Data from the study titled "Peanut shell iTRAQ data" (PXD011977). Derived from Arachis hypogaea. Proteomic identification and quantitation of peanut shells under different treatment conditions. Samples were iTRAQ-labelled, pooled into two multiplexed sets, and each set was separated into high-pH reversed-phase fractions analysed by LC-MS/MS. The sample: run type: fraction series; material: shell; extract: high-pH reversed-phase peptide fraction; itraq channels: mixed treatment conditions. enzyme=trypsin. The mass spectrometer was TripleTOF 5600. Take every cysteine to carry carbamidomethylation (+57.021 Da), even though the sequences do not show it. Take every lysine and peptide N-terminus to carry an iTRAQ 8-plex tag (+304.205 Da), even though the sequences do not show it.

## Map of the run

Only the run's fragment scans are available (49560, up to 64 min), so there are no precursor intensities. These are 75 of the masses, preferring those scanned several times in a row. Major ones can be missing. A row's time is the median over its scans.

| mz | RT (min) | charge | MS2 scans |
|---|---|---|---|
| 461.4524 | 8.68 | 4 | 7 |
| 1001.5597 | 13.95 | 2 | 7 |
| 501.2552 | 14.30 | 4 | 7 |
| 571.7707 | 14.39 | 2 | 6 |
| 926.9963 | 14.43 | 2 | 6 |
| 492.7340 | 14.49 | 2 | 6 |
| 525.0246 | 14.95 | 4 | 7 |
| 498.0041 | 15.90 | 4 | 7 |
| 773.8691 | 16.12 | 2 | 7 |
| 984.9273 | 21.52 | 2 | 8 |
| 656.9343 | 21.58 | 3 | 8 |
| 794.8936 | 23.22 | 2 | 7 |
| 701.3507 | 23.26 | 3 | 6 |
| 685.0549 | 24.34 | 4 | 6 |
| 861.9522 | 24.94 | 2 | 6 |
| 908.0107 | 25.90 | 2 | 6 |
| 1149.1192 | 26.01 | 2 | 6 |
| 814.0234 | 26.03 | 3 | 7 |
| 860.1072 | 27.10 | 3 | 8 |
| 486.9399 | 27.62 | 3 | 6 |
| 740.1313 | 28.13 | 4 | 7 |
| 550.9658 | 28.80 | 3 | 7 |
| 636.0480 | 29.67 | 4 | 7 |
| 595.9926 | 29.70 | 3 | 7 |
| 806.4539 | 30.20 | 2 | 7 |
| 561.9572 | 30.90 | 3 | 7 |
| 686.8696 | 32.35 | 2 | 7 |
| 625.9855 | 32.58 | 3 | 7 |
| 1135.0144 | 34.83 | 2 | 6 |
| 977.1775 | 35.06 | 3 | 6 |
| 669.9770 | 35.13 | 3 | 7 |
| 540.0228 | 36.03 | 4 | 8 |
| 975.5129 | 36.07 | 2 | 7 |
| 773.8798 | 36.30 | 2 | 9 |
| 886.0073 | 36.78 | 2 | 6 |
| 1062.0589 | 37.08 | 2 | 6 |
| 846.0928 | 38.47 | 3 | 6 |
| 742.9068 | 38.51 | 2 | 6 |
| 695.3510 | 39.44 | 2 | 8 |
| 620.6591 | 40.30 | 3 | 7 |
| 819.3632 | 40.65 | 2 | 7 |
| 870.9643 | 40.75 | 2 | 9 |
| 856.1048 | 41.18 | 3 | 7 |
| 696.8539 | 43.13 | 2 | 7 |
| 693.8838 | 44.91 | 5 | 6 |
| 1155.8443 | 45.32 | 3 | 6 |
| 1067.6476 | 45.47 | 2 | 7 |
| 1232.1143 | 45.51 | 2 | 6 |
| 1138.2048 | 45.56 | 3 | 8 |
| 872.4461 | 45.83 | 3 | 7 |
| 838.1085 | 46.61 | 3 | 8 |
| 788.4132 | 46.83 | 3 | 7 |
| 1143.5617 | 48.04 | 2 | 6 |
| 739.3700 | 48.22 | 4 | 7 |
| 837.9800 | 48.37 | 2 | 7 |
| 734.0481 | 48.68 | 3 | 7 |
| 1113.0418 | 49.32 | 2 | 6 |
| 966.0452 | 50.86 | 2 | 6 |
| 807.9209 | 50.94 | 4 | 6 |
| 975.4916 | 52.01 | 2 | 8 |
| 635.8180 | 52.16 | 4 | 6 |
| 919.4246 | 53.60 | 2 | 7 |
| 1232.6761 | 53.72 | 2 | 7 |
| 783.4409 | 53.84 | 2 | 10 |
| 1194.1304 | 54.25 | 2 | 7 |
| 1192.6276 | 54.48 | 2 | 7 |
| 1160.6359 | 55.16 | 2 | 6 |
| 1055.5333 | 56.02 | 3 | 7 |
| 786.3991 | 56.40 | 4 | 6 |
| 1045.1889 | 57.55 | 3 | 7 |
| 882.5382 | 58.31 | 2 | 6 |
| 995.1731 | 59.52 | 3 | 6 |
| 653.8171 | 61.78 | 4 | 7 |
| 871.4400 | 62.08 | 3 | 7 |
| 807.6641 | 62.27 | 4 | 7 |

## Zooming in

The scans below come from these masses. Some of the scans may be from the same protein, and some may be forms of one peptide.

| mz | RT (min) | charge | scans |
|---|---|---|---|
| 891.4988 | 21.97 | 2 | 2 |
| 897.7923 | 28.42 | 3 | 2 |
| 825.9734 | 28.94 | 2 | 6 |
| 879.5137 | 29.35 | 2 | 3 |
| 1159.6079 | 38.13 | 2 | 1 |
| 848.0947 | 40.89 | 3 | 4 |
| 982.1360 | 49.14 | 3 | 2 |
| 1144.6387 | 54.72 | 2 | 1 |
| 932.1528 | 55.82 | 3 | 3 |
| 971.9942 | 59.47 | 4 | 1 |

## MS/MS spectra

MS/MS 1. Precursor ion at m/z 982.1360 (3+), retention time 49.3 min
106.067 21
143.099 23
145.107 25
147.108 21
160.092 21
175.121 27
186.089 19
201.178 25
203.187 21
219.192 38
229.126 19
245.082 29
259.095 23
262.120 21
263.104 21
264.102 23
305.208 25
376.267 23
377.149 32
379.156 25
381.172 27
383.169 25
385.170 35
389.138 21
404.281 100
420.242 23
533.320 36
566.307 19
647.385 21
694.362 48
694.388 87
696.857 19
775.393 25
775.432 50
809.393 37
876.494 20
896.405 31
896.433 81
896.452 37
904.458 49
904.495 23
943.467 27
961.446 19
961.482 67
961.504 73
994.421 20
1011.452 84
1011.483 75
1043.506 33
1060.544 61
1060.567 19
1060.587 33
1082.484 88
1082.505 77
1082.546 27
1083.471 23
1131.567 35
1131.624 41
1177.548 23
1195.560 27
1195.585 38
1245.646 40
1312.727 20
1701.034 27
Fragment matches: 175.121 -> y1 +R, 694.362 -> y6, 809.393 -> y7 +D, 896.433 -> y8 +S, 1011.452 -> y9 +N(deam), 1082.484 -> y10 +A, 1195.585 -> y11 +L, 404.281 -> b1 +V, 533.320 -> b2 +E, 647.385 -> b3 +N, 775.432 -> b4 +Q, 904.458 -> b5 +E, 961.482 -> b6 +G, 1060.567 -> b7 +V, 1131.567 -> b8 +A, 1245.646 -> b9 +N, 229.126 -> y2-NH3, 994.421 -> y9-NH3, 1177.548 -> y11-H2O, 943.467 -> b6-H2O, 1043.506 -> b7-NH3, 186.089 -> int(AN), 262.120 -> int(NF), 263.104 -> int(FD), 377.149 -> int(NFD), 305.208 -> tag ion, 1083.471 -> y10 M+1
Peptide: VENQEGVANFDEILAN(deam)SDAFMVAR
ID confidence: 98%
Protein: Pyruvate kinase (Ahy_A04g020321, A0A445DHF2)

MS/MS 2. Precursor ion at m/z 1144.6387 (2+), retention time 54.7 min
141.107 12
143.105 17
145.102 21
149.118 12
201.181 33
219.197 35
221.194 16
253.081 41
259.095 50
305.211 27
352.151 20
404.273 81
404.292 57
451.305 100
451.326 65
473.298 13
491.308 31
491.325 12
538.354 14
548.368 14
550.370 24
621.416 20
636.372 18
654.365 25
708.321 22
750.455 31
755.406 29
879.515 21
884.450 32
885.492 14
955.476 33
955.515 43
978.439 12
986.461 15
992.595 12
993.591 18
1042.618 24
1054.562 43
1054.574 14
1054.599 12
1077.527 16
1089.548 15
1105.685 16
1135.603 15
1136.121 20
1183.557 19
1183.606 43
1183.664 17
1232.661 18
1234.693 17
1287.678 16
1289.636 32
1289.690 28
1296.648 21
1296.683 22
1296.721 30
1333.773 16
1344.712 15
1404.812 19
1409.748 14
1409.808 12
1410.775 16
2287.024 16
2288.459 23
Fragment matches: 451.326 -> y1 +K, 550.370 -> y2 +V, 621.416 -> y3 +A, 750.455 -> y4 +E, 879.515 -> y5 +E, 992.595 -> y6 +L, 1105.685 -> y7 +I, 1234.693 -> y8 +E, 1333.773 -> y9 +V, 1404.812 -> y10 +A, 404.273 -> b1 +V, 491.308 -> b2 +S, 654.365 -> b3 +Y, 755.406 -> b4 +T, 884.450 -> b5 +E, 955.515 -> b6 +A, 1054.574 -> b7 +V, 1183.606 -> b8 +E, 1296.683 -> b9 +I, 1409.808 -> b10 +L, 473.298 -> b2-H2O, 636.372 -> b3-H2O, 1135.603 -> precursor-H2O^2, 1136.121 -> precursor-NH3^2, 352.151 -> int(SYT), 305.211 -> tag ion
Peptide: VSYTEAVEILEEAVK
ID confidence: 99%
Protein: asparagine--tRNA ligase (Ahy_B05g074639, A0A444YZE4)

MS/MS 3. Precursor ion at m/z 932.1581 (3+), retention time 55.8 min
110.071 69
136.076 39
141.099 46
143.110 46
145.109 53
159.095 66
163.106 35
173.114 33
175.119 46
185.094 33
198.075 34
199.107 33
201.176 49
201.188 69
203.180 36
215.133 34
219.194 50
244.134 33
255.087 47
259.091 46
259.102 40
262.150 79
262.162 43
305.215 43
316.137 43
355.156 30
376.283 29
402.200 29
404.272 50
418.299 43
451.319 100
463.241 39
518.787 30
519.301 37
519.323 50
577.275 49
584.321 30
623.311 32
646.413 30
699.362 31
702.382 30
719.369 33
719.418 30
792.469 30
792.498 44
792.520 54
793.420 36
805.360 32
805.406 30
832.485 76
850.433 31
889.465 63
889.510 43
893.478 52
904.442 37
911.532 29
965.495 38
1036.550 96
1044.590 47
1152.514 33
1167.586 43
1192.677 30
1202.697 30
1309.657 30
Fragment matches: 451.319 -> y1 +K, 792.498 -> y4 +PIM, 1044.590 -> y6 +DH, 404.272 -> b1 +V, 519.301 -> b2 +D, 719.369 -> b4 +EA, 832.485 -> b5 +L, 889.510 -> b6 +G, 1036.550 -> b7 +F, 1167.586 -> b8 +M, 1309.657 -> b10 +AA, 699.362 -> y10-NH3^2, 376.283 -> a1, 110.071 -> H immonium
Peptide: VDEALGFMAAAGLTVDHPIMK
ID confidence: 99%
Protein: Phospho-2-dehydro-3-deoxyheptonate aldolase (Ahy_B07g086167, A0A444Y924)

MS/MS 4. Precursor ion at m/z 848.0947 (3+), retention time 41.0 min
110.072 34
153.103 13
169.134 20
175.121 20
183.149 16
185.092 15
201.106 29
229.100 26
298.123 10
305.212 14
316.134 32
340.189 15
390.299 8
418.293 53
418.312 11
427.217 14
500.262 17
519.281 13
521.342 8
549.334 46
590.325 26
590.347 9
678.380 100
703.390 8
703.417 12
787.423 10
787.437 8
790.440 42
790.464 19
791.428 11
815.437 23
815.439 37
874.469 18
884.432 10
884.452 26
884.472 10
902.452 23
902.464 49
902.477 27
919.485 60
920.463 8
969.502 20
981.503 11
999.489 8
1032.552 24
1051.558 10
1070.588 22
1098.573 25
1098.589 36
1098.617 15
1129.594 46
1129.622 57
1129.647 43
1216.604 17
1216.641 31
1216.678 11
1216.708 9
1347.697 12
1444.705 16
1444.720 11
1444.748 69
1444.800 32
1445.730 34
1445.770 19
Fragment matches: 175.121 -> y1 +R, 519.281 -> y5, 590.325 -> y6 +A, 703.417 -> y7 +L, 790.440 -> y8 +S, 919.485 -> y9 +E, 1032.552 -> y10 +L, 1129.622 -> y11 +P, 1216.641 -> y12 +S, 1347.697 -> y13 +M, 1444.748 -> y14 +P, 418.293 -> b1 +I, 549.334 -> b2 +M, 678.380 -> b3 +E, 815.439 -> b4 +H, 902.477 -> b5 +S, 500.262 -> b6^2 +P, 1098.589 -> b7 +V, 920.463 -> b14^2, 902.452 -> y9-NH3, 884.452 -> b5-H2O, 981.503 -> b6-H2O, 390.299 -> a1, 521.342 -> a2, 787.437 -> a4, 874.469 -> a5, 1070.588 -> a7, 185.092 -> int(SP), 201.106 -> int(PM-CO), 229.100 -> int(PM), 298.123 -> int(PMS-H2O), 316.134 -> int(PMS), 340.189 -> int(PLE), 427.217 -> int(SPLE), 110.072 -> H immonium, 305.212 -> tag ion, 1445.730 -> y14 M+1, 1445.770 -> y14 M+1
Peptide: IMEHSPVPMSPLESLASSAVR
ID confidence: 99%
Protein: Pyruvate kinase (Ahy_A04g020321, A0A445DHF2)

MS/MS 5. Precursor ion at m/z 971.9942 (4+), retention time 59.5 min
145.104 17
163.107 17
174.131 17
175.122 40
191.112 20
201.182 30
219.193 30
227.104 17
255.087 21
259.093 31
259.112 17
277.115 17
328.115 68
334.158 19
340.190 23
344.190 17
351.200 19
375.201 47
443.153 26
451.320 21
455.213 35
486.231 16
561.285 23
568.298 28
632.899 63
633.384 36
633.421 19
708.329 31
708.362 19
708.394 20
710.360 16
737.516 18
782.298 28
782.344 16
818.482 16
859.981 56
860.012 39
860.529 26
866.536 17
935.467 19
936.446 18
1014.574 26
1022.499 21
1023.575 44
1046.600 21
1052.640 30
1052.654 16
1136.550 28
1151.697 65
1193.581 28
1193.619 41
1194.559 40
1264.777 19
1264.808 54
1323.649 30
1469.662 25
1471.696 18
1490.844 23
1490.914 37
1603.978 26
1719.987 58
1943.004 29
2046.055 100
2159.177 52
Fragment matches: 175.122 -> y1 +R, 375.201 -> y3 +AE, 561.285 -> y4 +W, 708.362 -> y5 +F, 935.467 -> y7 +NL, 1022.499 -> y8 +S, 1136.550 -> y9 +N, 1193.581 -> y10 +G, 1469.662 -> y12 +FE, 737.516 -> b1 +K, 866.536 -> b2 +E, 1052.640 -> b3 +W, 1151.697 -> b4 +V, 1264.777 -> b5 +L, 632.899 -> b5^2, 1490.914 -> b7 +PE, 1603.978 -> b8 +I, 860.012 -> b9^2 +D, 2046.055 -> b12 +PDD, 1023.575 -> b12^2, 2159.177 -> b13 +I, 1014.574 -> b12-H2O^2, 1943.004 -> precursor^2, 227.104 -> int(PE), 259.112 -> int(FE-H2O), 277.115 -> int(FE), 328.115 -> int(DPD), 334.158 -> int(FW), 340.190 -> int(LPE), 455.213 -> int(PEID)
Peptide: KEWVLPEIDPDDIVSAFEGNSNLFWAER
ID confidence: 99%
Protein: threonine synthase (Ahy_Scaffold9g108573, A0A444WMV1)

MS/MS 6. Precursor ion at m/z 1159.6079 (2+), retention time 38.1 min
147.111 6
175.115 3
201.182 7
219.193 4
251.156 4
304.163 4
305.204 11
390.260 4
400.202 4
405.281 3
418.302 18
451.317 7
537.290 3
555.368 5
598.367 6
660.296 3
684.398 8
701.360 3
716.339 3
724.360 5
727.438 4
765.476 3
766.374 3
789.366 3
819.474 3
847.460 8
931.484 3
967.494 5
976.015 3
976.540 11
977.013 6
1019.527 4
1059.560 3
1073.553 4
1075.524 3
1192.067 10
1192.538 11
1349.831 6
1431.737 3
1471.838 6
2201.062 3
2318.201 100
Fragment matches: 451.317 -> y1 +K, 598.367 -> y2 +F, 727.438 -> y3 +E, 1019.527 -> y5 +YE, 1471.838 -> y9, 418.302 -> b1 +I, 555.368 -> b2 +H, 684.398 -> b3 +E, 847.460 -> b4 +Y, 1073.553 -> b6 +PE, 537.290 -> b6^2, 819.474 -> a4
Peptide: IHEYPELLYEEFK
ID confidence: 99%
Protein: Peptidase M20 dimerisation domain-containing protein (Ahy_B09g095086, A0A444XDA0)

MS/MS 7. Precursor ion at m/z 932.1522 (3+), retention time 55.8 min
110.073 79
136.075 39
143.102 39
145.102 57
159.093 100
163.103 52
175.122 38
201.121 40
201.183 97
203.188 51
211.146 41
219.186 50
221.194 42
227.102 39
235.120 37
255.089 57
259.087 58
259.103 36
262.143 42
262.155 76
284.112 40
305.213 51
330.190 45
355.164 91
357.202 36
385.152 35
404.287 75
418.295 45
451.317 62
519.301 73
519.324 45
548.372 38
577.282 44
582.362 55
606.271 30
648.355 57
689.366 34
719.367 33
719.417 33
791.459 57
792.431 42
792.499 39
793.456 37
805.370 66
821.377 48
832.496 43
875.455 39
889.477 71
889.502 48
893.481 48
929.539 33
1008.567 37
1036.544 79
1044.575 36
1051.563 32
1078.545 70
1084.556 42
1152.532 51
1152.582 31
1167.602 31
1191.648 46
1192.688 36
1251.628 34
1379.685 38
Same precursor as scan 3 and at about the same time. Shared peaks include scan 3's b4, b5, b6, b7, b8, y1, y4 and y6.
Fragment matches: 451.317 -> y1 +K, 582.362 -> y2 +M, 792.499 -> y4 +PI, 929.539 -> y5 +H, 1044.575 -> y6 +D, 404.287 -> b1 +V, 519.301 -> b2 +D, 648.355 -> b3 +E, 719.367 -> b4 +A, 832.496 -> b5 +L, 889.502 -> b6 +G, 1036.544 -> b7 +F, 1167.602 -> b8 +M, 1008.567 -> a7, 110.073 -> H immonium, 305.213 -> tag ion
Peptide: VDEALGFMAAAGLTVDHPIMK
ID confidence: 99%
Protein: Phospho-2-dehydro-3-deoxyheptonate aldolase (Ahy_B07g086167, A0A444Y924)
Likely co-fragmented peptide: SATLDTWLPEQVAFIQSMGNER, charge 3, m/z 933.13; its peaks: 175.122 -> y1, 606.271 -> y5, 792.431 -> b5, 893.481 -> b6, 1152.532 -> y10, 1251.628 -> y11, 1379.685 -> y12

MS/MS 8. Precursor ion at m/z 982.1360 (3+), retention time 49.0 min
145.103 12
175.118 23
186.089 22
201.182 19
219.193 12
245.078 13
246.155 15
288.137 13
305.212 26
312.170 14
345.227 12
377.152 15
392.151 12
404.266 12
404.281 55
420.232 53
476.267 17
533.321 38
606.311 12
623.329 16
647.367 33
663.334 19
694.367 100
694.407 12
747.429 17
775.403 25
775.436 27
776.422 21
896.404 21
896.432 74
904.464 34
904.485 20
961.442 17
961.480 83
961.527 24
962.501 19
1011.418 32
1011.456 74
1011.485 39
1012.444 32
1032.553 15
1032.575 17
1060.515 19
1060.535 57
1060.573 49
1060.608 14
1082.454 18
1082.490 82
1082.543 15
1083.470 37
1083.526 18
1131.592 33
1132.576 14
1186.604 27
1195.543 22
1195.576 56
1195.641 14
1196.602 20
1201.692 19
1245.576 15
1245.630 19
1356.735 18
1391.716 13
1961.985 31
The same precursor as scan 1 and at about the same time. Shared peaks include that scan's b8, b9, y1, y6, y8, y9, y10 and y11.
Fragment matches: 175.118 -> y1 +R, 246.155 -> y2 +A, 345.227 -> y3 +V, 476.267 -> y4 +M, 623.329 -> y5 +F, 312.170 -> y5^2, 694.367 -> y6 +A, 896.432 -> y8 +SD, 1011.456 -> y9 +N(deam), 1082.490 -> y10 +A, 1195.576 -> y11 +L, 404.281 -> b1 +V, 533.321 -> b2 +E, 647.367 -> b3 +N, 775.436 -> b4 +Q, 904.464 -> b5 +E, 961.480 -> b6 +G, 1060.573 -> b7 +V, 1131.592 -> b8 +A, 1245.630 -> b9 +N, 606.311 -> y5-NH3, 747.429 -> a4, 1032.553 -> a7, 186.089 -> int(AN), 245.078 -> int(DE), 392.151 -> int(FDE), 305.212 -> tag ion, 1012.444 -> y9 M+1, 1132.576 -> b8 M+1
Peptide: VENQEGVANFDEILAN(deam)SDAFMVAR
ID confidence: 99%
Protein: Pyruvate kinase (Ahy_A04g020321, A0A445DHF2)

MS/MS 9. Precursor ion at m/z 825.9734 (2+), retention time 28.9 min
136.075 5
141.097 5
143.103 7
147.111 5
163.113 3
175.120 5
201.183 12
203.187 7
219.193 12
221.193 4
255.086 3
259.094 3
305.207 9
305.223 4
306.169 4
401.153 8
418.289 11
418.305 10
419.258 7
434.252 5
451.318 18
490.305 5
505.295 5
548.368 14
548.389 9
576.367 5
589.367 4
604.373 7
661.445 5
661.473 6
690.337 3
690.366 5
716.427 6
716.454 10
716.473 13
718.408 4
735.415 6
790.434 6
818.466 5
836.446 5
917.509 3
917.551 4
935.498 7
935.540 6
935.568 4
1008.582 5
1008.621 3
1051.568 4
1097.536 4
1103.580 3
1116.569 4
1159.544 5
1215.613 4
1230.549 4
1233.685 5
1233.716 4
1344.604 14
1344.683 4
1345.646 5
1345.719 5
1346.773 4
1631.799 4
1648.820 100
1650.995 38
Fragment matches: 451.318 -> y1 +K, 548.368 -> y2 +P, 716.454 -> y4 +PA, 1233.685 -> y8, 418.289 -> b1 +I, 604.373 -> b2 +W, 735.415 -> b3 +M, 836.446 -> b4 +T, 935.540 -> b5 +V, 1103.580 -> b7 +PA, 818.466 -> b4-H2O, 917.509 -> b5-H2O, 576.367 -> a2, 1650.995 -> precursor, 305.207 -> tag ion
Peptide: IWMTVPAPK
ID confidence: 99%
Protein: Aldehyde dehydrogenase family 7 member A1 (Ahy_B03g065343, A0A445A1D6)

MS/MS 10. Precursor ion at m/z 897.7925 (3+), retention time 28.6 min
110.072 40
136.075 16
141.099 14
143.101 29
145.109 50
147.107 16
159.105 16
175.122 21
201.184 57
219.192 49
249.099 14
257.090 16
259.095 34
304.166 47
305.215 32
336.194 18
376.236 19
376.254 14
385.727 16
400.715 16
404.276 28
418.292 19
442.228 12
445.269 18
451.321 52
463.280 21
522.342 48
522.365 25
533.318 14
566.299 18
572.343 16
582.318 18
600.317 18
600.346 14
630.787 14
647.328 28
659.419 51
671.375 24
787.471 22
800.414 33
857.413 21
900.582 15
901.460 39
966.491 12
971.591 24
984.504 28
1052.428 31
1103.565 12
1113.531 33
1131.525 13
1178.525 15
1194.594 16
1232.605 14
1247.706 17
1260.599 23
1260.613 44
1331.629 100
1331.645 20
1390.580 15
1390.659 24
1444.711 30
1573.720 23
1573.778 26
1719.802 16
Fragment matches: 451.321 -> y1 +K, 522.365 -> y2 +A, 659.419 -> y3 +H, 787.471 -> y4 +Q, 900.582 -> y5 +L, 971.591 -> y6 +A, 1247.706 -> y8 +EF, 376.254 -> b1 +A, 463.280 -> b2 +S, 600.346 -> b3 +H, 671.375 -> b4 +A, 336.194 -> b4^2, 800.414 -> b5 +E, 400.715 -> b5^2, 901.460 -> b6 +T, 1131.525 -> b8 +TE, 566.299 -> b8^2, 1260.599 -> b9 +E, 630.787 -> b9^2, 1331.645 -> b10 +A, 1444.711 -> b11 +L, 1573.778 -> b12 +E, 385.727 -> y4-NH3^2, 445.269 -> b2-H2O, 582.318 -> b3-H2O, 442.228 -> b6-H2O^2, 984.504 -> b7-H2O, 1113.531 -> b8-H2O, 572.343 -> a3, 1103.565 -> a8, 1232.605 -> a9, 259.095 -> int(EE), 110.072 -> H immonium, 305.215 -> tag ion
Peptide: ASHAETTEEALEFALQHAK
ID confidence: 99%
Protein: Pyruvate kinase (Ahy_A04g020321, A0A445DHF2)

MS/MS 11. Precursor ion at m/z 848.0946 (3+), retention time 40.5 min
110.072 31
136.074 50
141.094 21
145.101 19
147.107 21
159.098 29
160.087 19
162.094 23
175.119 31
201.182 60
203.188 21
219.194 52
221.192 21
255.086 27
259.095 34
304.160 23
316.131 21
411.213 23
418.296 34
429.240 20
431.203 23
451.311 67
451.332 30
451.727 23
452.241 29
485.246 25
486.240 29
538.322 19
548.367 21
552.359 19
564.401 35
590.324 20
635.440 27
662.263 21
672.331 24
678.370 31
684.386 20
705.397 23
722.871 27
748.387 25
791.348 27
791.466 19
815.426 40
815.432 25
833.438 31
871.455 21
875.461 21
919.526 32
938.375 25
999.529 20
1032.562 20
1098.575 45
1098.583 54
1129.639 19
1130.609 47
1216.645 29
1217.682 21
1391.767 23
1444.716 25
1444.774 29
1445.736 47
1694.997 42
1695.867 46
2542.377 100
The same precursor as scan 4. Shared peaks include that scan's b4, b7, y1, y6, y10, y11, y12 and y14.
Fragment matches: 175.119 -> y1 +R, 590.324 -> y6, 1032.562 -> y10, 1129.639 -> y11 +P, 1216.645 -> y12 +S, 1444.774 -> y14 +PM, 722.871 -> y14^2, 418.296 -> b1 +I, 678.370 -> b3 +ME, 815.432 -> b4 +H, 451.727 -> b5^2 +S, 999.529 -> b6 +P, 1098.583 -> b7 +V, 316.131 -> int(PMS), 110.072 -> H immonium
Peptide: IMEHSPVPMSPLESLASSAVR
ID confidence: 99%
Protein: Pyruvate kinase (Ahy_A04g020321, A0A445DHF2)

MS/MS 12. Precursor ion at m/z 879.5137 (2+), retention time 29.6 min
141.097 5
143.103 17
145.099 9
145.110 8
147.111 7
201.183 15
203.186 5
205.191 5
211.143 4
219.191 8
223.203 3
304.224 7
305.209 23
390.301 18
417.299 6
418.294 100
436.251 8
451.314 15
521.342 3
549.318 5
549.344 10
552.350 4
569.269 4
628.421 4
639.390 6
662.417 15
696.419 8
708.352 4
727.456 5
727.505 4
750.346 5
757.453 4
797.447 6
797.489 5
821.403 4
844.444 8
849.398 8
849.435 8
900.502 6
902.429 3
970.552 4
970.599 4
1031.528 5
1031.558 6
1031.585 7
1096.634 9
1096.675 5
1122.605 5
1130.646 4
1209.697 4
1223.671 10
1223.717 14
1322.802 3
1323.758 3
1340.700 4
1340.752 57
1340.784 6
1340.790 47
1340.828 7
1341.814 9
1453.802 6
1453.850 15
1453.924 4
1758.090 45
Fragment matches: 451.314 -> y1 +K, 552.350 -> y2 +T, 639.390 -> y3 +S, 696.419 -> y4 +G, 797.447 -> y5 +T, 1031.558 -> y7 +SF, 1130.646 -> y8 +V, 1340.784 -> y10 +PL, 418.294 -> b1 +I, 628.421 -> b3 +PL, 727.505 -> b4 +V, 1322.802 -> y10-H2O, 1323.758 -> y10-NH3, 390.301 -> a1, 305.209 -> tag ion
Peptide: IPLVSFTGSTK
ID confidence: 99%
Protein: Aldehyde dehydrogenase family 7 member A1 (Ahy_B03g065343, A0A445A1D6)

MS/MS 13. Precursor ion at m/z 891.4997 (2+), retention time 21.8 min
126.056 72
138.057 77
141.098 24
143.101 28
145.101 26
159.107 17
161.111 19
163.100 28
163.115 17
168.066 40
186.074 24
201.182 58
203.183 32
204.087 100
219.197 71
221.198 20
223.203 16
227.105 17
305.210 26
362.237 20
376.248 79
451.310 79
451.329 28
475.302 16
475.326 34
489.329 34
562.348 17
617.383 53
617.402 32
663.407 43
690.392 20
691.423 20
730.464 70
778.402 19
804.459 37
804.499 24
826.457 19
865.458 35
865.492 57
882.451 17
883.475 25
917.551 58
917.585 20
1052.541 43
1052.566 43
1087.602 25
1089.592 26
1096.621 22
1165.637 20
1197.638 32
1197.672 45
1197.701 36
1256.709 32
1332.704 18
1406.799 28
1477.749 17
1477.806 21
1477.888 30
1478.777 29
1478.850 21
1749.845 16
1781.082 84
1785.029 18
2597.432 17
Fragment matches: 451.310 -> y1 +K, 663.407 -> y3 +PD, 826.457 -> y4 +Y, 1052.566 -> y6 +PE, 1165.637 -> y7 +L, 1406.799 -> y9 +LQ, 376.248 -> b1 +A, 489.329 -> b2 +L, 617.383 -> b3 +Q, 730.464 -> b4 +L, 305.210 -> tag ion
Peptide: ALQLPEYPDK
ID confidence: 85%

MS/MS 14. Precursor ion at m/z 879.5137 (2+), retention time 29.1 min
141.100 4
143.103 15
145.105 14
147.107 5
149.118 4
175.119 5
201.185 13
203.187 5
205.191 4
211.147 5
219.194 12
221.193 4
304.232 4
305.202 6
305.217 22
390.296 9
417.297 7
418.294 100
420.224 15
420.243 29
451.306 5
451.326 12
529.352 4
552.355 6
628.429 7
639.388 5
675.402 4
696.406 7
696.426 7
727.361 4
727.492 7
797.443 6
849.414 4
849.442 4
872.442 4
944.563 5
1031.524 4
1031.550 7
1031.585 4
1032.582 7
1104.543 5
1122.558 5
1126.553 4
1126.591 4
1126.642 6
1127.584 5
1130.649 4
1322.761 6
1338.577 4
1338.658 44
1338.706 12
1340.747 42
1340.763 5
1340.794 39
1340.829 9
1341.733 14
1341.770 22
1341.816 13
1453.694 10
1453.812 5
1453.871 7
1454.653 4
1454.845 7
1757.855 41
Same precursor as scan 12. The peaks in common include scan 12's b4, y2, y3, y4, y5, y7, y8 and y10.
Fragment matches: 451.326 -> y1 +K, 552.355 -> y2 +T, 639.388 -> y3 +S, 696.426 -> y4 +G, 797.443 -> y5 +T, 944.563 -> y6 +F, 1031.550 -> y7 +S, 1130.649 -> y8 +V, 1340.763 -> y10 +PL, 418.294 -> b1 +I, 628.429 -> b3 +PL, 727.492 -> b4 +V, 1322.761 -> y10-H2O, 390.296 -> a1
Peptide: IPLVSFTGSTK
ID confidence: 99%
Protein: Aldehyde dehydrogenase family 7 member A1 (Ahy_B03g065343, A0A445A1D6)

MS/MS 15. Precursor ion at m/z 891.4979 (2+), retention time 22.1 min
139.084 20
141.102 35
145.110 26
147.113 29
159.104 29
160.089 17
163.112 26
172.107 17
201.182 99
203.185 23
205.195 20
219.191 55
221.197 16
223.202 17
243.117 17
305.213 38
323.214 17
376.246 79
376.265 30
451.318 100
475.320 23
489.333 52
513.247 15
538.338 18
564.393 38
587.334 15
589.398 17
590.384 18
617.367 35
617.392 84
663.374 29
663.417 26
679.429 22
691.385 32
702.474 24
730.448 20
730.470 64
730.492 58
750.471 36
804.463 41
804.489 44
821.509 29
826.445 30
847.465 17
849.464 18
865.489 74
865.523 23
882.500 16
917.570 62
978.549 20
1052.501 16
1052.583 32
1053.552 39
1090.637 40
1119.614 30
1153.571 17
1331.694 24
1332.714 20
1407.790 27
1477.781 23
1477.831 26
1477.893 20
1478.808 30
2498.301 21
Same precursor as scan 13 and at about the same time. Shared peaks include that scan's b1, b2, b3, b4, y1, y3, y4 and y6.
Fragment matches: 451.318 -> y1 +K, 663.417 -> y3 +PD, 826.445 -> y4 +Y, 1052.583 -> y6 +PE, 376.246 -> b1 +A, 489.333 -> b2 +L, 617.392 -> b3 +Q, 730.470 -> b4 +L, 1119.614 -> b7 +PEY, 1331.694 -> b9 +PD, 589.398 -> a3, 702.474 -> a4, 882.500 -> precursor-H2O^2, 305.213 -> tag ion, 1332.714 -> b9 M+1
Peptide: ALQLPEYPDK
ID confidence: 85%

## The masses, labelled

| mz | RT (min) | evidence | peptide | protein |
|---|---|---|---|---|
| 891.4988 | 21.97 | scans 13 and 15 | ALQLPEYPDK | - |
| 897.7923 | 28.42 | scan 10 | ASHAETTEEALEFALQHAK | Pyruvate kinase (A0A445DHF2) |
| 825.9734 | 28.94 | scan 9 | IWMTVPAPK | Aldehyde dehydrogenase family 7 member A1 (A0A445A1D6) |
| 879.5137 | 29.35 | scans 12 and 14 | IPLVSFTGSTK | Aldehyde dehydrogenase family 7 member A1 (A0A445A1D6) |
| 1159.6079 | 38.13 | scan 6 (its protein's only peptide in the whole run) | IHEYPELLYEEFK | Peptidase M20 dimerisation domain-containing protein (A0A444XDA0) (rests on one peptide) |
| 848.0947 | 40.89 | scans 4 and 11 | IMEHSPVPMSPLESLASSAVR | Pyruvate kinase (A0A445DHF2) |
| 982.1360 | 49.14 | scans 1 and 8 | VENQEGVANFDEILAN(deam)SDAFMVAR | Pyruvate kinase (A0A445DHF2) |
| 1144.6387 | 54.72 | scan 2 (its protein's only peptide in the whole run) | VSYTEAVEILEEAVK | asparagine--tRNA ligase (A0A444YZE4) (rests on one peptide) |
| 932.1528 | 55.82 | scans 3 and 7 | VDEALGFMAAAGLTVDHPIMK | Phospho-2-dehydro-3-deoxyheptonate aldolase (A0A444Y924) |
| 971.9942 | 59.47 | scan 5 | KEWVLPEIDPDDIVSAFEGNSNLFWAER | threonine synthase (A0A444WMV1) |

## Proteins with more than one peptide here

- Scans 1, 4, 8, 10 and 11: 3 peptides of Pyruvate kinase (Ahy_A04g020321, A0A445DHF2). These scans cover residues 238-261, 365-385 and 460-478 of its 507 residues.
- Scans 9, 12 and 14: 2 peptides of Aldehyde dehydrogenase family 7 member A1 (Ahy_B03g065343, A0A445A1D6). These scans cover residues 71-79 and 237-247 of its 516 residues.